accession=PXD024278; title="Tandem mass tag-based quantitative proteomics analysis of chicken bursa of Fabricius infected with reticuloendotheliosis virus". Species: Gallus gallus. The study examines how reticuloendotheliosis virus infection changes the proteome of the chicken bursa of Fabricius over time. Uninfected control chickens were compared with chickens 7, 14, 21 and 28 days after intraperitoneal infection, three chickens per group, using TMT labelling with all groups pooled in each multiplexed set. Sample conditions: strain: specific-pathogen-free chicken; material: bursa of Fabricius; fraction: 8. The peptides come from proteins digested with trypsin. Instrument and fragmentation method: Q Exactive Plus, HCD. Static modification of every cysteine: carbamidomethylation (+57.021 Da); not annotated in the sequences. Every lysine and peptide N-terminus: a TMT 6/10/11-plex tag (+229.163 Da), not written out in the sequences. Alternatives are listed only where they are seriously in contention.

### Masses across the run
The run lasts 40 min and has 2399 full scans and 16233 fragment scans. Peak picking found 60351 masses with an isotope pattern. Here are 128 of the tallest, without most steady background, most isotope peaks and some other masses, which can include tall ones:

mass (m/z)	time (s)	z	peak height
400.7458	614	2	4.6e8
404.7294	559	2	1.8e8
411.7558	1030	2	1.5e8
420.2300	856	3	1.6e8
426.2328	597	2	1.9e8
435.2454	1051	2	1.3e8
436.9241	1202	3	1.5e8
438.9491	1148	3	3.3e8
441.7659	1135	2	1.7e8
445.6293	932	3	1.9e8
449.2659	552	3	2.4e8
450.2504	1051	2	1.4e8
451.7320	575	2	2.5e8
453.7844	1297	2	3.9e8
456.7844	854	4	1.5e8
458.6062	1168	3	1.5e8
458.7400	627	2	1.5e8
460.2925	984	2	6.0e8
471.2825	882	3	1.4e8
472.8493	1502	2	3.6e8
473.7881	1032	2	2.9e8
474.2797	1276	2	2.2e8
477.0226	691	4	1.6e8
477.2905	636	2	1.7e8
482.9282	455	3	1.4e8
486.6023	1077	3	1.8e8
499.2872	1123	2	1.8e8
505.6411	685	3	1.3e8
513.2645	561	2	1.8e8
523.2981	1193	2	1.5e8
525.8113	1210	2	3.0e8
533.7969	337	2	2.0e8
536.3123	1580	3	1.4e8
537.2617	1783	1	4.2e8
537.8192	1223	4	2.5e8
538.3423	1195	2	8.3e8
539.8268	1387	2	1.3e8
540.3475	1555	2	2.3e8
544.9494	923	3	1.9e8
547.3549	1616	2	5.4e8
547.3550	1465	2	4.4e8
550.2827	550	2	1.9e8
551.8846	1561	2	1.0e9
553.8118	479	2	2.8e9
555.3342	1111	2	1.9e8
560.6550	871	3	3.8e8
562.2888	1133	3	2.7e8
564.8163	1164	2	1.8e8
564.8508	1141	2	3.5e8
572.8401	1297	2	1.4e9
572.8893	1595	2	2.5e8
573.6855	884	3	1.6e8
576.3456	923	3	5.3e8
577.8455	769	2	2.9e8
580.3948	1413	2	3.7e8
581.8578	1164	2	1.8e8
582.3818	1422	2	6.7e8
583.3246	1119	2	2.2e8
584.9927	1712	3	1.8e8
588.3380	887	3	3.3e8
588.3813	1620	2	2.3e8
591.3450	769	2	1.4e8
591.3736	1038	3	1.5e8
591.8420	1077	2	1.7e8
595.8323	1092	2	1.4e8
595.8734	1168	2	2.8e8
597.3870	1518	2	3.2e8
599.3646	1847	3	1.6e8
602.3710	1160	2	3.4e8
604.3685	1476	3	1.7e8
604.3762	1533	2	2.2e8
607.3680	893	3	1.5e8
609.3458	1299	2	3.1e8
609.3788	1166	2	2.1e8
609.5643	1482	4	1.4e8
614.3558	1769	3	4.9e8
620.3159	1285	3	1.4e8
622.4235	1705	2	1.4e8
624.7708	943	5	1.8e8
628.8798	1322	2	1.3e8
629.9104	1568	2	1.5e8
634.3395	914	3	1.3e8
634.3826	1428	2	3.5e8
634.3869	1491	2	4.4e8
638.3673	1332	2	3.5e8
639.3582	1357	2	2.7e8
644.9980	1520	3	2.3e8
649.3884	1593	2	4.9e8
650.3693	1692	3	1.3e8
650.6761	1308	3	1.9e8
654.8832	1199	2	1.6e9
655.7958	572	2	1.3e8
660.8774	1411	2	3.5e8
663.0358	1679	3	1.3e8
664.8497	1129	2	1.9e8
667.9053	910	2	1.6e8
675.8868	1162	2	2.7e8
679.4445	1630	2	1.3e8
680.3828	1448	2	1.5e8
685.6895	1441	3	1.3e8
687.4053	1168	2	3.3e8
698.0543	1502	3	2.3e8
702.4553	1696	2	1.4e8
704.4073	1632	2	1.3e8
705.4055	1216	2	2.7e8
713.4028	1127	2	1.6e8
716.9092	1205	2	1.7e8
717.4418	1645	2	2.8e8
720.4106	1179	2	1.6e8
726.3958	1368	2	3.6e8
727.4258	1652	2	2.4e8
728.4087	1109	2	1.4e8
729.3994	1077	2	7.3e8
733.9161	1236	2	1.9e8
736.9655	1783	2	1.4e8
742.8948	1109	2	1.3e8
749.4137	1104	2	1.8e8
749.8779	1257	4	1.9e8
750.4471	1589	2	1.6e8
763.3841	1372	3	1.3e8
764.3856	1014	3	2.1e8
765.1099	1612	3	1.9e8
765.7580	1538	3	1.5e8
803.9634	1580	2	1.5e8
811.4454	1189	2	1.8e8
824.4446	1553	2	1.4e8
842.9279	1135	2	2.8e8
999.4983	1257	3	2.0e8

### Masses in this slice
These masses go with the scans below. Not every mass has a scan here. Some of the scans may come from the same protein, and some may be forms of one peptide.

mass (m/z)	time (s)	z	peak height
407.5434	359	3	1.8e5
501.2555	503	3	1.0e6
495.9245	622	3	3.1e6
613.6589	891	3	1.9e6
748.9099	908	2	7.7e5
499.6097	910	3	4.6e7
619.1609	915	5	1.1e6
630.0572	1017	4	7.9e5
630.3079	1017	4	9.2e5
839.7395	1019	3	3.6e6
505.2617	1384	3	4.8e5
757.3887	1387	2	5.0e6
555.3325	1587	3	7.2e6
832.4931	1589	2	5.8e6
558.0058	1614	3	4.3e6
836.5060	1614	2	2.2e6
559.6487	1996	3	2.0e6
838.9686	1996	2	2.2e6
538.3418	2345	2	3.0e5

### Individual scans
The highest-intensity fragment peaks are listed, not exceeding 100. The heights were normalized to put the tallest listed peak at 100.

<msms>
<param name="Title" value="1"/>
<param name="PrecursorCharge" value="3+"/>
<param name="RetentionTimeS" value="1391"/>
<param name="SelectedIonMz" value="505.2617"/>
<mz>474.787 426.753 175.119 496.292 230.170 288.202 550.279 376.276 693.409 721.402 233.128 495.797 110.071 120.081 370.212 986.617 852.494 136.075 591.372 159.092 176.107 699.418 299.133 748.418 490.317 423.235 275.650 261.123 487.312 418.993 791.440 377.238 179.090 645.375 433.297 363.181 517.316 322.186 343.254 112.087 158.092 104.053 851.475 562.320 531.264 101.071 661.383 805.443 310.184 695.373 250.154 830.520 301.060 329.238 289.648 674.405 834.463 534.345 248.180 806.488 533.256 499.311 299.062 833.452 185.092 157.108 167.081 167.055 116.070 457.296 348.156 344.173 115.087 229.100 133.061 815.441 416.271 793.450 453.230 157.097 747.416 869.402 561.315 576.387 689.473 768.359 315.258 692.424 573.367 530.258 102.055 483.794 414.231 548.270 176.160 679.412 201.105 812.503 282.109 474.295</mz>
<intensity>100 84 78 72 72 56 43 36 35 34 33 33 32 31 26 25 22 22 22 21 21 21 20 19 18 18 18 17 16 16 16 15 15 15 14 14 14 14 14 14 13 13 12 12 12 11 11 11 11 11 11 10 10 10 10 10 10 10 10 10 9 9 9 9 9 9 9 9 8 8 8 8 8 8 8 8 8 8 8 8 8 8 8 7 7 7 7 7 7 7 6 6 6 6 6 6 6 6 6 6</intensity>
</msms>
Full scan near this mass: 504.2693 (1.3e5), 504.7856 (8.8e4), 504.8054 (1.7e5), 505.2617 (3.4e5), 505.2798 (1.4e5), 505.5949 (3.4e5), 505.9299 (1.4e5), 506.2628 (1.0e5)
Leading candidate: VSTQTSMPMFR
ID confidence: near certain, 99%
Also possible: n/a
Protein: Sorting nexin-1 (SNX1, A0A1L1S0C5)
Fragment ions: 101.071 -> imm Q, 104.053 -> imm M, 112.087 -> imm R-NH3, 120.081 -> imm F, 157.108 -> y1-H2O, 158.092 -> y1-NH3, 175.119 -> y1, 230.170 -> tag ion, 322.186 -> y2, 329.238 -> b1, 416.271 -> b2, 453.230 -> y3, 499.311 -> b3-H2O, 517.316 -> b3, 533.256 -> y4-NH3, 550.279 -> y4, 645.375 -> b4, 768.359 -> y6, 815.441 -> b6-H2O, 833.452 -> b6, 869.402 -> y7

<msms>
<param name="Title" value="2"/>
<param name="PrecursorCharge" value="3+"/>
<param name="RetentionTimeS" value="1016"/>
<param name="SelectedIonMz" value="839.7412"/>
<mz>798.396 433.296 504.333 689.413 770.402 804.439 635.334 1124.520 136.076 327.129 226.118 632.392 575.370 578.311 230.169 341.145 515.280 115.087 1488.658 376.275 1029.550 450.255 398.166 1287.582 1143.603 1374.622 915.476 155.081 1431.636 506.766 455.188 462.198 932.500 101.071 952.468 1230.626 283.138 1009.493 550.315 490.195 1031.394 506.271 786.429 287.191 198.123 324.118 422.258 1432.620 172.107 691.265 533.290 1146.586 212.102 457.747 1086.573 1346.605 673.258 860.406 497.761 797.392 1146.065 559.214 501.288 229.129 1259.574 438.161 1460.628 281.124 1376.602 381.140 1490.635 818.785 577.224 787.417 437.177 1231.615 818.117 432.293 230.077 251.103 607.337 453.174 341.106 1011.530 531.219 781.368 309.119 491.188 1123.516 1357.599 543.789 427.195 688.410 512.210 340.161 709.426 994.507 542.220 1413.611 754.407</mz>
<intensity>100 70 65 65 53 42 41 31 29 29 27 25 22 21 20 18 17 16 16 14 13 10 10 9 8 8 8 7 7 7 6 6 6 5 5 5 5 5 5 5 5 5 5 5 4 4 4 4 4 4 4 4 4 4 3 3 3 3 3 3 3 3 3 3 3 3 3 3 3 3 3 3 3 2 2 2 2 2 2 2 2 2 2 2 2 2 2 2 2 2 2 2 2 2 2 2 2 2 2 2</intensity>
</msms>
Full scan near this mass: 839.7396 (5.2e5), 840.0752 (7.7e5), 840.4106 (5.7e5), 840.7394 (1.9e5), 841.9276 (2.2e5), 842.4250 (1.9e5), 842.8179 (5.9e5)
Leading candidate: GYQGYPGGDYSGGPQDGGAAGK
ID confidence: near certain, 99%
Also possible: n/a
Protein: AT-rich interaction domain 1A (ARID1A, A0A8V0YQD7)
Fragment ions: 101.071 -> imm Q, 136.076 -> imm Y, 155.081 -> int. PG, 198.123 -> int. PQ-CO, 212.102 -> int. PGG, 226.118 -> int. PQ, 230.077 -> int. GGD, 230.169 -> tag ion, 251.103 -> int. YS, 283.138 -> int. GPQ, 287.191 -> b1, 327.129 -> int. PGGD, 340.161 -> int. GGPQ, 341.145 -> int. PQD, 376.275 -> y1, 398.166 -> int. GPQD, 422.258 -> a2, 433.296 -> y2, 450.255 -> b2, 455.188 -> int. PQDGG, 457.747 -> y8-H2O 2+, 490.195 -> int. PGGDY, 504.333 -> y3, 506.271 -> y9-H2O 2+, 506.766 -> y9-NH3 2+, 512.210 -> int. YQGY, 515.280 -> y9 2+, 543.789 -> y10 2+, 550.315 -> a3, 575.370 -> y4, 577.224 -> int. PGGDYS, 578.311 -> b3, 607.337 -> a4, 632.392 -> y5, 635.334 -> b4, 689.413 -> y6, 770.402 -> a5, 781.368 -> b5-NH3, 786.429 -> y7-H2O, 787.417 -> y7-NH3, 798.396 -> b5, 804.439 -> y7, 860.406 -> y17 2+, 915.476 -> y8-NH3, 932.500 -> y8, 952.468 -> b7, 1009.493 -> b8, 1029.550 -> y9, 1086.573 -> y10, 1124.520 -> b9, 1143.603 -> y11, 1230.626 -> y12, 1287.582 -> b10, 1357.599 -> b11-NH3, 1374.622 -> b11, 1431.636 -> b12, 1488.658 -> b13

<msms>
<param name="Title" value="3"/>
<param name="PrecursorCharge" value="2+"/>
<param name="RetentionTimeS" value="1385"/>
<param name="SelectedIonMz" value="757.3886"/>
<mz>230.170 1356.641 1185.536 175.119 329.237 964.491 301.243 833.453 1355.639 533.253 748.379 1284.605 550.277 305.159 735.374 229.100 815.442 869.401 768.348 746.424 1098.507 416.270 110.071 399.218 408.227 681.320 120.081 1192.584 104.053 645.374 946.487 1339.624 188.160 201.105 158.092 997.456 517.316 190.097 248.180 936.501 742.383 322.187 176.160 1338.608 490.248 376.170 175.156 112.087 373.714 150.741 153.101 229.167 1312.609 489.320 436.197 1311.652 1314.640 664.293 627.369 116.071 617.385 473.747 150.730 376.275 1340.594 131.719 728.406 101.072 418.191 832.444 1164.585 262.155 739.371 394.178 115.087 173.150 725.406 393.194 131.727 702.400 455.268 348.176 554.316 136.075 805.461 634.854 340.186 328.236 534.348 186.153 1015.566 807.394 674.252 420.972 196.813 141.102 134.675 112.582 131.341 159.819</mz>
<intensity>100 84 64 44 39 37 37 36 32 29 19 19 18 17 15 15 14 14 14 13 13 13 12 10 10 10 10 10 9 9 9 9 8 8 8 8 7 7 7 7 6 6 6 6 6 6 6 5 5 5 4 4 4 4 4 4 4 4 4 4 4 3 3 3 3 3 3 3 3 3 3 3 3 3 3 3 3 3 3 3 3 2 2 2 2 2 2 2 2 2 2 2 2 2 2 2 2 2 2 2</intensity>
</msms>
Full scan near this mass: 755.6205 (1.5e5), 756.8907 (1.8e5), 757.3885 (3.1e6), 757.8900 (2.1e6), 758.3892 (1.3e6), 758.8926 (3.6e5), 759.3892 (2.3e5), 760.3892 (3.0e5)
Same neutral mass as scan 1, at another charge and at about the same time. Shared peaks include scan 1's b3, b4, b6, y1, y2, y4, y6 and y7.
Leading candidate: VSTQTSMPMFR
ID confidence: near certain, 99%
Also possible: n/a
Protein: Sorting nexin-1 (SNX1, A0A1L1S0C5)
Fragment ions: 101.072 -> imm Q, 104.053 -> imm M, 112.087 -> imm R-NH3, 120.081 -> imm F, 158.092 -> y1-NH3, 175.119 -> y1, 201.105 -> int. MP-CO, 229.100 -> int. MP, 230.170 -> tag ion, 301.243 -> a1, 305.159 -> y2-NH3, 322.187 -> y2, 329.237 -> b1, 376.170 -> y6-NH3 2+, 416.270 -> b2, 418.191 -> int. STQT, 436.197 -> y3-NH3, 489.320 -> a3, 517.316 -> b3, 533.253 -> y4-NH3, 550.277 -> y4, 627.369 -> b4-H2O, 645.374 -> b4, 664.293 -> y5-NH3, 681.320 -> y5, 728.406 -> b5-H2O, 746.424 -> b5, 748.379 -> precursor-H2O 2+, 768.348 -> y6, 805.461 -> a6, 815.442 -> b6-H2O, 833.453 -> b6, 869.401 -> y7, 936.501 -> a7, 946.487 -> b7-H2O, 964.491 -> b7, 997.456 -> y8, 1098.507 -> y9, 1164.585 -> a9, 1185.536 -> y10, 1192.584 -> b9

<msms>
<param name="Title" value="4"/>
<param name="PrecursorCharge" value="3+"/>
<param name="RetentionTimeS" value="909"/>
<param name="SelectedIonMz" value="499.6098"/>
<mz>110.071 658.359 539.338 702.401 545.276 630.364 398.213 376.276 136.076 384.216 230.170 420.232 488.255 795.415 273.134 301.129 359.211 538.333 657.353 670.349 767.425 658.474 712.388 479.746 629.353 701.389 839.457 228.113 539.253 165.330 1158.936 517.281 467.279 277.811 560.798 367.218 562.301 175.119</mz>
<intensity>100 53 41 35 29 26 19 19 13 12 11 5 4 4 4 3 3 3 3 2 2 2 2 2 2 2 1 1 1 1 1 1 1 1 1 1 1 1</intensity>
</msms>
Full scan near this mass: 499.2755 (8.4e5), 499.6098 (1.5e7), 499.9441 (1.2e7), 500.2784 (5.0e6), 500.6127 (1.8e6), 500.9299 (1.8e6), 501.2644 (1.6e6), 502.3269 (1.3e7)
Leading candidate: EEGLHYYK
ID confidence: near certain, 99%
Also possible: n/a
Protein: Pyruvate dehydrogenase E1 component subunit alpha (PDHA2, A0A1D5PEH3)
Fragment ions: 110.071 -> imm H, 136.076 -> imm Y, 230.170 -> tag ion, 273.134 -> int. HY-CO, 301.129 -> int. HY, 359.211 -> b1, 376.276 -> y1, 398.213 -> b5 2+, 420.232 -> y4 2+, 479.746 -> b6 2+, 488.255 -> b2, 517.281 -> a3, 539.338 -> y2, 545.276 -> b3, 560.798 -> y7-H2O 2+, 630.364 -> a4, 658.359 -> b4, 702.401 -> y3, 767.425 -> a5, 795.415 -> b5, 839.457 -> y4

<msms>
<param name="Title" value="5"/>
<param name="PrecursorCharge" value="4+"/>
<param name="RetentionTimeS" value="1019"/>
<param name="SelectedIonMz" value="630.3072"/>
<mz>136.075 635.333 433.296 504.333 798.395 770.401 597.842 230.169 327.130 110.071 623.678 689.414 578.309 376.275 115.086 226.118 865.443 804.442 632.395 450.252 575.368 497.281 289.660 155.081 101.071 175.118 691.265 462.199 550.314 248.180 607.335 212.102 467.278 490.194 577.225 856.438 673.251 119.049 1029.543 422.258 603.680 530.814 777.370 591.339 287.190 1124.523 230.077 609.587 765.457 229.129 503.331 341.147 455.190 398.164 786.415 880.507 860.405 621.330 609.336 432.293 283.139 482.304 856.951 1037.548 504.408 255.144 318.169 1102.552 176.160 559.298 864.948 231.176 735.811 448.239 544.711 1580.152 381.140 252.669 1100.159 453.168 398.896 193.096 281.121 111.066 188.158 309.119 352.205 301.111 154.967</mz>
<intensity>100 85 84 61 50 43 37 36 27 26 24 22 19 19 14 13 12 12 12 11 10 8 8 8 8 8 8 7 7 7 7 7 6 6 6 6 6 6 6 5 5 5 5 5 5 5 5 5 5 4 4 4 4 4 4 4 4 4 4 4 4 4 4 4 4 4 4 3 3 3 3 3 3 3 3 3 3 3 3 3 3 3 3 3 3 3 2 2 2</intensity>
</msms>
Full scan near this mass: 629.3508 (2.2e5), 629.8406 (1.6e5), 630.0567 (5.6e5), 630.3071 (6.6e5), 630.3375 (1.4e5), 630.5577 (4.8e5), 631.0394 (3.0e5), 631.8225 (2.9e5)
Leading candidate: GYQGYPGGDYSGGPQDGGAAGK via the M+1 peak
ID confidence: near certain, 99%
Also possible: n/a
Protein: AT-rich interaction domain 1A (ARID1A, A0A8V0YQD7)
Fragment ions: 101.071 -> imm Q, 136.075 -> imm Y, 155.081 -> int. PG, 212.102 -> int. PGG, 226.118 -> int. PQ, 230.077 -> int. GGD, 230.169 -> tag ion, 252.669 -> y3 2+, 283.139 -> int. GPQ, 287.190 -> b1, 301.111 -> int. QDG, 327.130 -> int. PGGD, 341.147 -> int. PQD, 376.275 -> y1, 398.164 -> int. GPQD, 422.258 -> a2, 433.296 -> y2, 450.252 -> b2, 455.190 -> int. PQDGG, 490.194 -> int. PGGDY, 504.333 -> y3, 550.314 -> a3, 575.368 -> y4, 577.225 -> int. PGGDYS, 578.309 -> b3, 607.335 -> a4, 632.395 -> y5, 635.333 -> b4, 689.414 -> y6, 770.401 -> a5, 798.395 -> b5, 804.442 -> y7, 860.405 -> y17 2+, 1029.543 -> y9, 1124.523 -> b9

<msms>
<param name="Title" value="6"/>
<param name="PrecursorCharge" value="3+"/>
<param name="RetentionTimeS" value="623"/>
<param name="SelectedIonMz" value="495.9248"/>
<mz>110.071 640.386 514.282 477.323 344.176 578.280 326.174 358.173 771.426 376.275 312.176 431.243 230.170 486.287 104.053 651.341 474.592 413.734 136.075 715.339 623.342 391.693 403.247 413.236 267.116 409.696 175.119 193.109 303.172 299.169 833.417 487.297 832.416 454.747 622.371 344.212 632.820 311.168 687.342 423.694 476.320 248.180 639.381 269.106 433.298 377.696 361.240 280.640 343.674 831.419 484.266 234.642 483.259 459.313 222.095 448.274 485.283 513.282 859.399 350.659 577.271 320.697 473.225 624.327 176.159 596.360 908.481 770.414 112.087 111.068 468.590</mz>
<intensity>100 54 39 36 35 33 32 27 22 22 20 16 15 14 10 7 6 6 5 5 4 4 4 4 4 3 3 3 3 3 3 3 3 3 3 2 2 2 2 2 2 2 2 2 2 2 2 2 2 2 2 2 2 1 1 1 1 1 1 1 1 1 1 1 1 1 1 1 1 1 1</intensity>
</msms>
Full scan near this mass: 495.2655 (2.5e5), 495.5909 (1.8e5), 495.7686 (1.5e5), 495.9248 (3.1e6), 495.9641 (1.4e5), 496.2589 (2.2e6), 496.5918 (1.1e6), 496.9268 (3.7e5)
Leading candidate: GGSM(ox)HMYTK
ID confidence: near certain, 99%
Also possible: n/a
Protein: Pyruvate dehydrogenase E1 component subunit alpha (PDHA2, A0A1D5PEH3)
Fragment ions: 104.053 -> imm M, 110.071 -> imm H, 136.075 -> imm Y, 230.170 -> tag ion, 269.106 -> int. HM, 320.697 -> y3 2+, 344.212 -> b2, 358.173 -> b5 2+, 376.275 -> y1, 403.247 -> a3, 413.236 -> b3-H2O, 423.694 -> b6 2+, 431.243 -> b3, 454.747 -> y5 2+, 459.313 -> y2-H2O, 474.592 -> precursor-CH4SO 3+, 477.323 -> y2, 514.282 -> b4-CH4SO, 578.280 -> b4, 622.371 -> y3-H2O, 640.386 -> y3, 651.341 -> b5-CH4SO, 687.342 -> a5, 715.339 -> b5, 771.426 -> y4, 908.481 -> y5

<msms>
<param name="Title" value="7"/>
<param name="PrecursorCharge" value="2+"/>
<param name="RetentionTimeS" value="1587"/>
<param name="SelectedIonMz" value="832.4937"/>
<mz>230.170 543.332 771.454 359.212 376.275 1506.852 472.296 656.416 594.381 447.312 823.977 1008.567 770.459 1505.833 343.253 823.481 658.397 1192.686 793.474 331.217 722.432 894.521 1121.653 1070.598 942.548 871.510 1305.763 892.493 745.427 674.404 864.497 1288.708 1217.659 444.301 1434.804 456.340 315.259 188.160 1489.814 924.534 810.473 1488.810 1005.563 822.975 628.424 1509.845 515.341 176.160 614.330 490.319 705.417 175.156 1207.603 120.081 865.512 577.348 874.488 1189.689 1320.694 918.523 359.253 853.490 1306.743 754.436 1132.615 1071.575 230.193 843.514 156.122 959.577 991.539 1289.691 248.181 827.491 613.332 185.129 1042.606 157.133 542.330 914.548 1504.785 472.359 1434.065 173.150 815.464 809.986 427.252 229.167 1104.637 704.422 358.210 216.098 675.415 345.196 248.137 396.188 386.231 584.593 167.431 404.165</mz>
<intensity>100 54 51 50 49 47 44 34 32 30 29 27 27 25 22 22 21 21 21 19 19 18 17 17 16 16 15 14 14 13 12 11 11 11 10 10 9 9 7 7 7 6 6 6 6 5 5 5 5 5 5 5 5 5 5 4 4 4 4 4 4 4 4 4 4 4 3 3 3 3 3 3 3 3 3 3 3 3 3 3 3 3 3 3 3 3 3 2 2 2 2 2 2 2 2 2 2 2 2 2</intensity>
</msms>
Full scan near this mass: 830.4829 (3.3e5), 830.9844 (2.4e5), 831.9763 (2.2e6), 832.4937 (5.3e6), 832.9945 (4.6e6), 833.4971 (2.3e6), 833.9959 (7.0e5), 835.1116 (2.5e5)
Leading candidate: ELALNTAQFAK
ID confidence: near certain, 99%
Also possible: n/a
Protein: Sorting nexin-1 (SNX1, A0A1L1S0C5)
Fragment ions: 120.081 -> imm F, 157.133 -> int. LA-CO, 185.129 -> int. LA, 216.098 -> int. NT, 230.170 -> tag ion, 331.217 -> a1, 359.212 -> b1, 376.275 -> y1, 444.301 -> a2, 447.312 -> y2, 472.296 -> b2, 515.341 -> a3, 543.332 -> b3, 577.348 -> y3-NH3, 594.381 -> y3, 628.424 -> a4, 656.416 -> b4, 705.417 -> y4-NH3, 722.432 -> y4, 770.459 -> b5, 793.474 -> y5, 823.481 -> precursor-H2O 2+, 823.977 -> precursor-NH3 2+, 843.514 -> a6, 853.490 -> b6-H2O, 871.510 -> b6, 894.521 -> y6, 914.548 -> a7, 924.534 -> b7-H2O, 942.548 -> b7, 991.539 -> y7-NH3, 1008.567 -> y7, 1042.606 -> a8, 1070.598 -> b8, 1121.653 -> y8, 1192.686 -> y9, 1217.659 -> b9, 1288.708 -> b10, 1305.763 -> y10
Looks chimeric with: LLSDSFPPSNK, charge 2, m/z 831.98; its peaks: 456.340 -> b2, 490.319 -> y2, 658.397 -> b4, 674.404 -> y4, 745.427 -> b5, 771.454 -> y5, 892.493 -> b6, 918.523 -> y6, 1320.694 -> y10

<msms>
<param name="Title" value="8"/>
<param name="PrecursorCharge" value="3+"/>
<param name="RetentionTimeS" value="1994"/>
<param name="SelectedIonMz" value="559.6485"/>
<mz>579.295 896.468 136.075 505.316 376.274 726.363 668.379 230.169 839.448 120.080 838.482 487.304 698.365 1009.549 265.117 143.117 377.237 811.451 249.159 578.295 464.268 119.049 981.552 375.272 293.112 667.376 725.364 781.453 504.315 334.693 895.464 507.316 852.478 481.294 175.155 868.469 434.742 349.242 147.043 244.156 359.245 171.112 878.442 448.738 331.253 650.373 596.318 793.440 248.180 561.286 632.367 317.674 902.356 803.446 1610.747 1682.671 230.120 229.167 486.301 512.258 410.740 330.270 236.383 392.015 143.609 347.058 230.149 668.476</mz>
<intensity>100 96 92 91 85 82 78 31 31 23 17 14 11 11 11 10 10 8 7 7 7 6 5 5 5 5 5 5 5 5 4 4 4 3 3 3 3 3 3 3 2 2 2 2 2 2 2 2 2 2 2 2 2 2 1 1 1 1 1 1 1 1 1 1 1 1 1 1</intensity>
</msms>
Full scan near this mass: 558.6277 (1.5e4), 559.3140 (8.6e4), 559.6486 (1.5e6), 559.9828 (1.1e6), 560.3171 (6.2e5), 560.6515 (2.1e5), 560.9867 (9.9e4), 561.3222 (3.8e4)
Leading candidate: FSDFLGLYEK
ID confidence: near certain, 99%
Also possible: n/a
Protein: Sorting nexin-1 (SNX1, A0A1L1S0C5)
Fragment ions: 120.080 -> imm F, 136.075 -> imm Y, 143.117 -> int. LG-CO, 171.112 -> int. LG, 230.169 -> tag ion, 244.156 -> y2-H2O 2+, 265.117 -> int. YE-CO, 293.112 -> int. YE, 334.693 -> y3 2+, 349.242 -> a1, 359.245 -> y1-NH3, 376.274 -> y1, 377.237 -> b1, 410.740 -> y5-H2O 2+, 464.268 -> b2, 487.304 -> y2-H2O, 505.316 -> y2, 561.286 -> b3-H2O, 579.295 -> b3, 650.373 -> y3-H2O, 668.379 -> y3, 698.365 -> a4, 726.363 -> b4, 811.451 -> a5, 838.482 -> y5, 839.448 -> b5, 868.469 -> a6, 896.468 -> b6, 981.552 -> a7, 1009.549 -> b7

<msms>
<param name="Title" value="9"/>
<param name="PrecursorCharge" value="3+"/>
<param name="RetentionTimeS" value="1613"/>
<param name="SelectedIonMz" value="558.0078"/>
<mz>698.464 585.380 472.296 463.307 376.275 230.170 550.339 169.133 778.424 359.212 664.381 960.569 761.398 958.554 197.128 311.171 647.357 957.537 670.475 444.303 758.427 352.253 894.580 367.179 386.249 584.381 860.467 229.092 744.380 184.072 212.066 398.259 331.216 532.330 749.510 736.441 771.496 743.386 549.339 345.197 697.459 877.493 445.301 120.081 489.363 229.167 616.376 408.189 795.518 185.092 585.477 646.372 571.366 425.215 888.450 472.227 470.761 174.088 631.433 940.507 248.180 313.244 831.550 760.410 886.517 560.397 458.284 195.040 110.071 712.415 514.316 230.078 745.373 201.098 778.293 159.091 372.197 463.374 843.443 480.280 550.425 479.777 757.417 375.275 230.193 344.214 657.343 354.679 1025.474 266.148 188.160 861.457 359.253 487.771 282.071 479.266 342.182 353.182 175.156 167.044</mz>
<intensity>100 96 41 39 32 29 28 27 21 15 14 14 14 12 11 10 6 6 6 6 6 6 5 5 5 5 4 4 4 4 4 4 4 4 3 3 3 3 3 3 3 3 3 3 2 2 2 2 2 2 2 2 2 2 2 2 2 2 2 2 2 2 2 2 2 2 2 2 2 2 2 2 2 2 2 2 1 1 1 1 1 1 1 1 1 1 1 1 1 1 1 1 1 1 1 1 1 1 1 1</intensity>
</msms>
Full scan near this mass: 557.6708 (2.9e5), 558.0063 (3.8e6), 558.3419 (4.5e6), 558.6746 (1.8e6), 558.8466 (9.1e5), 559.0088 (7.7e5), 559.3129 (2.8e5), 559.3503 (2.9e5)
Leading candidate: ELLLPVNNSSK
ID confidence: near certain, 99%
Also possible: n/a
Protein: Sorting nexin-1 (SNX1, A0A1L1S0C5)
Fragment ions: 169.133 -> int. PV-CO, 197.128 -> int. PV, 201.098 -> int. NN-CO, 229.092 -> int. NN, 230.170 -> tag ion, 311.171 -> int. PVN, 331.216 -> a1, 359.212 -> b1, 376.275 -> y1, 425.215 -> int. PVNN, 444.303 -> a2, 445.301 -> y2-H2O, 463.307 -> y2, 472.296 -> b2, 479.266 -> y7-NH3 2+, 487.771 -> y7 2+, 532.330 -> y3-H2O, 550.339 -> y3, 585.380 -> b3, 646.372 -> y4-H2O, 647.357 -> y4-NH3, 664.381 -> y4, 698.464 -> b4, 760.410 -> y5-H2O, 761.398 -> y5-NH3, 778.424 -> y5, 795.518 -> b5, 860.467 -> y6-NH3, 877.493 -> y6, 894.580 -> b6

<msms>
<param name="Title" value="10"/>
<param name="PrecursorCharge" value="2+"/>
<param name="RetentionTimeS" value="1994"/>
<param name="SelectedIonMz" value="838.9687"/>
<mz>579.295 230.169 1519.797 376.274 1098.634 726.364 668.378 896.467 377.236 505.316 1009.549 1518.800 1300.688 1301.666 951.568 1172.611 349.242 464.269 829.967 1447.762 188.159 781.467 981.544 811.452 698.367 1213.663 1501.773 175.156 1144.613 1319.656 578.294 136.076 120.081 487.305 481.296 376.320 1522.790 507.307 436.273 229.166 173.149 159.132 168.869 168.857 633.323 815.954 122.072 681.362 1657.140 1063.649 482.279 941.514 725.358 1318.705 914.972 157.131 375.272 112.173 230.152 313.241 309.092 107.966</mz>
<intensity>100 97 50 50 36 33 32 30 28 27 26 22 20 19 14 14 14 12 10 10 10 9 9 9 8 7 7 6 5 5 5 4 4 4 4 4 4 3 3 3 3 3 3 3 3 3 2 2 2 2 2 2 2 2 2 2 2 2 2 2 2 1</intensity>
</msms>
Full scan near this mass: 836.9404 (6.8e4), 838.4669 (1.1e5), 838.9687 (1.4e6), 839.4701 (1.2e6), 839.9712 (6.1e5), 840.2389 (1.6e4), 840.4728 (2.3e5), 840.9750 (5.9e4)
The same neutral mass as scan 8, at another charge and at about the same time. Recurring here: scan 8's b2, b3, b4, b6, b7, y1, y2 and y3.
Leading candidate: FSDFLGLYEK
ID confidence: near certain, 99%
Also possible: n/a
Protein: Sorting nexin-1 (SNX1, A0A1L1S0C5)
Fragment ions: 120.081 -> imm F, 136.076 -> imm Y, 230.169 -> tag ion, 349.242 -> a1, 376.274 -> y1, 377.236 -> b1, 436.273 -> a2, 464.269 -> b2, 487.305 -> y2-H2O, 505.316 -> y2, 579.295 -> b3, 668.378 -> y3, 698.367 -> a4, 726.364 -> b4, 781.467 -> y4, 829.967 -> precursor-H2O 2+, 896.467 -> b6, 951.568 -> y6, 1009.549 -> b7, 1098.634 -> y7, 1144.613 -> a8, 1172.611 -> b8, 1213.663 -> y8, 1300.688 -> y9, 1301.666 -> b9

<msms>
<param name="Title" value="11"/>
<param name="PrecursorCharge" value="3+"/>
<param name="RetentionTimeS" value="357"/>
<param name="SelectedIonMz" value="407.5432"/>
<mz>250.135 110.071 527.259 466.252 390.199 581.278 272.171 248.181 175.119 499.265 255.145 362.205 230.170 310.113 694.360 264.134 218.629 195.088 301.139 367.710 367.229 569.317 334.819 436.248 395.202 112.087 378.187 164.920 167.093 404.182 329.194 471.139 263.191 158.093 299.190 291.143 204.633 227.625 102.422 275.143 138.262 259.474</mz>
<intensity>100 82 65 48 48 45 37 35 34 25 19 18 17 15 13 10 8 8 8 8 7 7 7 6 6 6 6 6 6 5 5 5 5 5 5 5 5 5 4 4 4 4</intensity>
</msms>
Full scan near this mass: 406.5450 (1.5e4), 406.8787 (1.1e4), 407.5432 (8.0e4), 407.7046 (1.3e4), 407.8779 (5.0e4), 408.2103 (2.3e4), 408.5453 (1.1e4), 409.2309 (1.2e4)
Leading candidate: CHIDGHPR
ID confidence: near certain, 99%
Also possible: n/a
Protein: Inactive tyrosine-protein kinase 7 (PTK7, Q91048)
Fragment ions: 110.071 -> imm H, 112.087 -> imm R-NH3, 158.093 -> y1-NH3, 167.093 -> int. GH-CO, 175.119 -> y1, 195.088 -> int. GH, 230.170 -> tag ion, 255.145 -> y2-NH3, 264.134 -> b2 2+, 272.171 -> y2, 291.143 -> y5 2+, 310.113 -> int. DGH, 362.205 -> a1, 378.187 -> b4 2+, 390.199 -> b1, 466.252 -> y4, 499.265 -> a2, 527.259 -> b2, 581.278 -> y5, 694.360 -> y6

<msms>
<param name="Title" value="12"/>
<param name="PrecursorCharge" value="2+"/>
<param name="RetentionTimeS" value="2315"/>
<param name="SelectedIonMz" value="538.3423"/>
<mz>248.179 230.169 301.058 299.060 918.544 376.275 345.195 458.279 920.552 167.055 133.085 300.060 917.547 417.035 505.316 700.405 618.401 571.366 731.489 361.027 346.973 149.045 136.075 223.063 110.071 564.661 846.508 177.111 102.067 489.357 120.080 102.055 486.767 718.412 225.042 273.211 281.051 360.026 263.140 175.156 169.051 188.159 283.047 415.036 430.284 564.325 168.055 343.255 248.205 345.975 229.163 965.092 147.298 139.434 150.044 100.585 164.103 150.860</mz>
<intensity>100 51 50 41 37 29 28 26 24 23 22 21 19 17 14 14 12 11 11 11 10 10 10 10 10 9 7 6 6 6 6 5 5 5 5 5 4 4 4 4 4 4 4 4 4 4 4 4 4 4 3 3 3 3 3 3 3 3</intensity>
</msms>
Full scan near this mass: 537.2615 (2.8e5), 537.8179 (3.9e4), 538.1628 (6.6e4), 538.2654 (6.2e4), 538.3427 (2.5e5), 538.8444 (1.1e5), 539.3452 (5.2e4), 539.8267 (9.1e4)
Leading candidate: unknown

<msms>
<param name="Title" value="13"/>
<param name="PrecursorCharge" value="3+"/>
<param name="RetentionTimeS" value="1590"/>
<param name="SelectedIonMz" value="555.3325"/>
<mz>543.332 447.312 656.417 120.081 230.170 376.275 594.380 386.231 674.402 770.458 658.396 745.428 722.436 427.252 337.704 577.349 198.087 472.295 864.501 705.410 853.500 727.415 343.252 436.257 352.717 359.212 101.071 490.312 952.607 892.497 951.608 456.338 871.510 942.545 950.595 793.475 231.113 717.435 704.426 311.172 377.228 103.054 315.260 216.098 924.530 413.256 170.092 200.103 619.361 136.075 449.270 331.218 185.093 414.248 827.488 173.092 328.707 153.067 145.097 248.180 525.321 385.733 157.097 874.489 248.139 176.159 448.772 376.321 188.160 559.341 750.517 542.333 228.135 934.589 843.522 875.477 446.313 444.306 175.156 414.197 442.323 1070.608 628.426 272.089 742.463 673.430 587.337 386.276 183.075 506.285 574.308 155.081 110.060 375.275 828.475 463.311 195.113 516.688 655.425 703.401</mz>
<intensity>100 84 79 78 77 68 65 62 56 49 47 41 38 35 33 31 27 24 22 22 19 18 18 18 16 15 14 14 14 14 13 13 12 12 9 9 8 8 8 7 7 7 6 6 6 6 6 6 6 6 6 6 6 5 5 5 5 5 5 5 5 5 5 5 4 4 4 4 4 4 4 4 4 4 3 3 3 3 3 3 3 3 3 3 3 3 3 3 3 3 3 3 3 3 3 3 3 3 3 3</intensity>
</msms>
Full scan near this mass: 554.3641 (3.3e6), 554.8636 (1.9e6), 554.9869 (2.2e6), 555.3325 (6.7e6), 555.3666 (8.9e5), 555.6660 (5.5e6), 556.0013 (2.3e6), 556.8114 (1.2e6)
Same neutral mass as scan 7, in a different charge state and at about the same time. Shared peaks include that scan's b6, b7, b8, y1, y2, y3, y4 and y5.
Leading candidate: ELALNTAQFAK
ID confidence: near certain, 99%
Also possible: n/a
Protein: Sorting nexin-1 (SNX1, A0A1L1S0C5)
Fragment ions: 101.071 -> imm Q, 120.081 -> imm F, 145.097 -> int. TA-CO, 155.081 -> int. TA-H2O, 173.092 -> int. TA, 198.087 -> int. NT-H2O, 200.103 -> int. AQ, 216.098 -> int. NT, 228.135 -> int. LN, 230.170 -> tag ion, 331.218 -> a1, 359.212 -> b1, 376.275 -> y1, 444.306 -> a2, 447.312 -> y2, 472.295 -> b2, 525.321 -> b3-H2O, 543.332 -> b3, 577.349 -> y3-NH3, 594.380 -> y3, 628.426 -> a4, 656.417 -> b4, 704.426 -> y4-H2O, 705.410 -> y4-NH3, 722.436 -> y4, 742.463 -> a5, 770.458 -> b5, 793.475 -> y5, 853.500 -> b6-H2O, 871.510 -> b6, 924.530 -> b7-H2O, 942.545 -> b7, 1070.608 -> b8

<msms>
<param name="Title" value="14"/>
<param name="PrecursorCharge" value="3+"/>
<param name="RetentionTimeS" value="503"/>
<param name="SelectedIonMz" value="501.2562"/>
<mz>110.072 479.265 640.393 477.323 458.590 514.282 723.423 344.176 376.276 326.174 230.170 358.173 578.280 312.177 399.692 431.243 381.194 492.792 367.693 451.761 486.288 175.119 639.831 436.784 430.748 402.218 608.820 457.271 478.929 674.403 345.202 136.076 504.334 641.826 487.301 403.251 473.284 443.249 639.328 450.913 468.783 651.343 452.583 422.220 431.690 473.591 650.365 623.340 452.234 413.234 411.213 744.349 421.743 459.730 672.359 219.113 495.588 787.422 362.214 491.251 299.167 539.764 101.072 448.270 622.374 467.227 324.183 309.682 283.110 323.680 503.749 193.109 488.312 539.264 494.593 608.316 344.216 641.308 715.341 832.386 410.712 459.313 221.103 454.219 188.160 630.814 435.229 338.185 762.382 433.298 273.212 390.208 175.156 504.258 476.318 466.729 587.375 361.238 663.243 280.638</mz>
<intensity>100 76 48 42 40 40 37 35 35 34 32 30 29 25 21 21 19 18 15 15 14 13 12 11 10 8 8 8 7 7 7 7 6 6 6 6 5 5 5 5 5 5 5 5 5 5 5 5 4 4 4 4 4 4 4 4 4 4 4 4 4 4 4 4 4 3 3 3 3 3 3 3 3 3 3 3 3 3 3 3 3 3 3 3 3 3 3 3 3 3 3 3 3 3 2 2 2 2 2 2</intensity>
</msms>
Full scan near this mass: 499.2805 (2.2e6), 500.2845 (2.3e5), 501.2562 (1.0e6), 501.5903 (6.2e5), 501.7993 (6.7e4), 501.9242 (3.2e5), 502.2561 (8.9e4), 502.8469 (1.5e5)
Compared with scan 6, the neutral mass is about 15.99 Da heavier. The peaks in common include that scan's b2, b3, b4, b5, b5 2+, y1, y2 and y3. Moved by the same mass, divided by the ion's charge: that scan's b6 2+ to 431.690, y4 to 787.422.
Leading candidate: GGSM(ox)HM(ox)YTK
ID confidence: near certain, 99%
Also possible: n/a
Protein: Pyruvate dehydrogenase E1 component subunit alpha (PDHA2, A0A1D5PEH3)
Fragment ions: 110.072 -> imm H, 136.076 -> imm Y, 230.170 -> tag ion, 344.216 -> b2, 358.173 -> b5 2+, 376.276 -> y1, 403.251 -> a3, 413.234 -> b3-H2O, 431.243 -> b3, 431.690 -> b6 2+, 459.313 -> y2-H2O, 477.323 -> y2, 514.282 -> b4-CH4SO, 578.280 -> b4, 622.374 -> y3-H2O, 640.393 -> y3, 651.343 -> b5-CH4SO, 715.341 -> b5, 723.423 -> y4-CH4SO, 787.422 -> y4

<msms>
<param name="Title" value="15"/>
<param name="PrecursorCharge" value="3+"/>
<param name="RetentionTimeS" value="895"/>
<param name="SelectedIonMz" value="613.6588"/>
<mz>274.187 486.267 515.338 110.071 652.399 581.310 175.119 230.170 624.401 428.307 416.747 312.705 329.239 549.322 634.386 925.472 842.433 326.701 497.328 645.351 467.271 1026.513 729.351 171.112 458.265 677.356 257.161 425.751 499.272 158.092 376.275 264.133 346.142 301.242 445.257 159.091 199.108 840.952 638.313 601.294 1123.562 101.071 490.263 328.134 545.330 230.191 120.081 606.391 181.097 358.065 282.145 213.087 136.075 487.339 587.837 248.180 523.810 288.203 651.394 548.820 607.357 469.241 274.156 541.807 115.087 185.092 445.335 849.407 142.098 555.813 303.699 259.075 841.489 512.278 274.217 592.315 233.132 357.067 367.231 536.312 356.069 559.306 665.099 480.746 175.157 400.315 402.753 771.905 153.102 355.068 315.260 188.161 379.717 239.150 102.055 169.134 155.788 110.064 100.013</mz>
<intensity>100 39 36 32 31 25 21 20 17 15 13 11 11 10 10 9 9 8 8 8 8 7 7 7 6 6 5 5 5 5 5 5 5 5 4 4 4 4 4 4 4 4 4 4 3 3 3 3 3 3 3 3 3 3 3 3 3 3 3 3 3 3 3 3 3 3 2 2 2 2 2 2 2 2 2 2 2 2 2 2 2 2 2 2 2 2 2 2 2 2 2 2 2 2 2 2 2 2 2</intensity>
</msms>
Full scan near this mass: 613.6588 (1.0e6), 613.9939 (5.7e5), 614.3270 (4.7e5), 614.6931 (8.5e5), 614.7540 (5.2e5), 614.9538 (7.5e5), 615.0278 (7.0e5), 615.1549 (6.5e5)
Leading candidate: VVSHPTM(ox)LQDPDVR
ID confidence: near certain, 99%
Also possible: n/a
Protein: Sorting nexin-1 (SNX1, A0A1L1S0C5)
Fragment ions: 101.071 -> imm Q, 110.071 -> imm H, 158.092 -> y1-NH3, 171.112 -> int. PT-CO, 175.119 -> y1, 181.097 -> int. PT-H2O, 185.092 -> int. DP-CO, 199.108 -> int. PT, 213.087 -> int. DP, 230.170 -> tag ion, 257.161 -> y2-NH3, 274.187 -> y2, 301.242 -> a1, 326.701 -> b4 2+, 328.134 -> int. PTM(ox)-H2O, 329.239 -> b1, 346.142 -> int. PTM(ox), 400.315 -> a2, 416.747 -> b6-H2O 2+, 425.751 -> b6 2+, 428.307 -> b2, 469.241 -> y4-NH3, 486.267 -> y4, 487.339 -> a3, 490.263 -> b7-H2O 2+, 497.328 -> b3-H2O, 499.272 -> b7 2+, 515.338 -> b3, 555.813 -> b8 2+, 601.294 -> y5, 624.401 -> a4, 634.386 -> b4-H2O, 652.399 -> b4, 677.356 -> b10 2+, 729.351 -> y6, 842.433 -> y7, 925.472 -> y8-CH4SO

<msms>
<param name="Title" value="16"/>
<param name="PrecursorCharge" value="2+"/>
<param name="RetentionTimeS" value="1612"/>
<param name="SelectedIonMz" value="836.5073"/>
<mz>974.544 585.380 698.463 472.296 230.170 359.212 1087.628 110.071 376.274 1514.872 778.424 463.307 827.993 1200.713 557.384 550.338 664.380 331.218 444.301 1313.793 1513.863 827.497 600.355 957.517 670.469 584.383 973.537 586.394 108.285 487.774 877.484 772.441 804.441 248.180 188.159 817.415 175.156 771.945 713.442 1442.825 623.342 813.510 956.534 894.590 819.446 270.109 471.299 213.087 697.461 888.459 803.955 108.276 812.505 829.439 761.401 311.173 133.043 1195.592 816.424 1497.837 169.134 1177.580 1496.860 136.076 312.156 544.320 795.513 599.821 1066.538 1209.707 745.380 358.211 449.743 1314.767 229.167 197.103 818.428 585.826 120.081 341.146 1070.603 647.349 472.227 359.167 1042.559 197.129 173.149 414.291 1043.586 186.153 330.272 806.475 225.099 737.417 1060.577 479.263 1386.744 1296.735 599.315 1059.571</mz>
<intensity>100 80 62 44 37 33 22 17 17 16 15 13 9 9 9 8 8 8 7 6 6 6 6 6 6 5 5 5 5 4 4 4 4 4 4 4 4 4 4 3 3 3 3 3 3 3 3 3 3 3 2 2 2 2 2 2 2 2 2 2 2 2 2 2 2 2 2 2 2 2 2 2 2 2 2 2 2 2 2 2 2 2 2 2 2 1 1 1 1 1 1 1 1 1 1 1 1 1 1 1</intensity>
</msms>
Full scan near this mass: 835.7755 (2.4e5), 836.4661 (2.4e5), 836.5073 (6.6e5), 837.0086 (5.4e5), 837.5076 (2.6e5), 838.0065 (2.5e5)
Same neutral mass as scan 9, in a different charge state and at about the same time. Recurring here: that scan's b6, y1, y2, y3, y4, y5, y6 and y7 2+.
Leading candidate: ELLLPVNNSSK
ID confidence: near certain, 99%
Also possible: n/a
Protein: Sorting nexin-1 (SNX1, A0A1L1S0C5)
Fragment ions: 169.134 -> int. PV-CO, 197.129 -> int. PV, 230.170 -> tag ion, 311.173 -> int. PVN, 331.218 -> a1, 359.212 -> b1, 376.274 -> y1, 444.301 -> a2, 463.307 -> y2, 472.296 -> b2, 479.263 -> y7-NH3 2+, 487.774 -> y7 2+, 544.320 -> y8 2+, 550.338 -> y3, 557.384 -> a3, 585.380 -> b3, 647.349 -> y4-NH3, 664.380 -> y4, 670.469 -> a4, 698.463 -> b4, 761.401 -> y5-NH3, 778.424 -> y5, 795.513 -> b5, 827.497 -> precursor-H2O 2+, 827.993 -> precursor-NH3 2+, 877.484 -> y6, 894.590 -> b6, 956.534 -> y7-H2O, 957.517 -> y7-NH3, 974.544 -> y7, 1070.603 -> y8-NH3, 1087.628 -> y8, 1200.713 -> y9, 1209.707 -> b9, 1296.735 -> b10, 1313.793 -> y10

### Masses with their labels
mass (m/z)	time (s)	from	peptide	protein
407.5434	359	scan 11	CHIDGHPR	PTK7
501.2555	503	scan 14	GGSM(ox)HM(ox)YTK	PDHA2
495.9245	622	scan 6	GGSM(ox)HMYTK	PDHA2
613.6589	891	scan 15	VVSHPTM(ox)LQDPDVR	SNX1
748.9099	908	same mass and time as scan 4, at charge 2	EEGLHYYK	PDHA2
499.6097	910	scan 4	EEGLHYYK	PDHA2
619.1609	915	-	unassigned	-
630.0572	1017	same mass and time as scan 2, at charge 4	GYQGYPGGDYSGGPQDGGAAGK	ARID1A
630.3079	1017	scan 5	GYQGYPGGDYSGGPQDGGAAGK via the M+1 peak	ARID1A
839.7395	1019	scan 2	GYQGYPGGDYSGGPQDGGAAGK	ARID1A
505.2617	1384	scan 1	VSTQTSMPMFR	SNX1
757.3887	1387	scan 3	VSTQTSMPMFR	SNX1
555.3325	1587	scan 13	ELALNTAQFAK	SNX1
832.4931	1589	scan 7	ELALNTAQFAK	SNX1
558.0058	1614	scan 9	ELLLPVNNSSK	SNX1
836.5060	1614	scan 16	ELLLPVNNSSK	SNX1
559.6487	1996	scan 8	FSDFLGLYEK	SNX1
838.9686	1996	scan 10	FSDFLGLYEK	SNX1
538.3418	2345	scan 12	unassigned	-

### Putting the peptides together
- Scans 1, 3, 7, 8, 9, 10, 13, 15 and 16: 5 peptides of Sorting nexin-1 (SNX1, A0A1L1S0C5). These scans cover residues 54-64, 159-169, 179-188, 241-254 and 331-341 of its 514 residues.
- Scans 4, 6 and 14: 2 peptides of Pyruvate dehydrogenase E1 component subunit alpha (PDHA2, A0A1D5PEH3). These scans cover residues 71-78 and 162-170 of its 404 residues.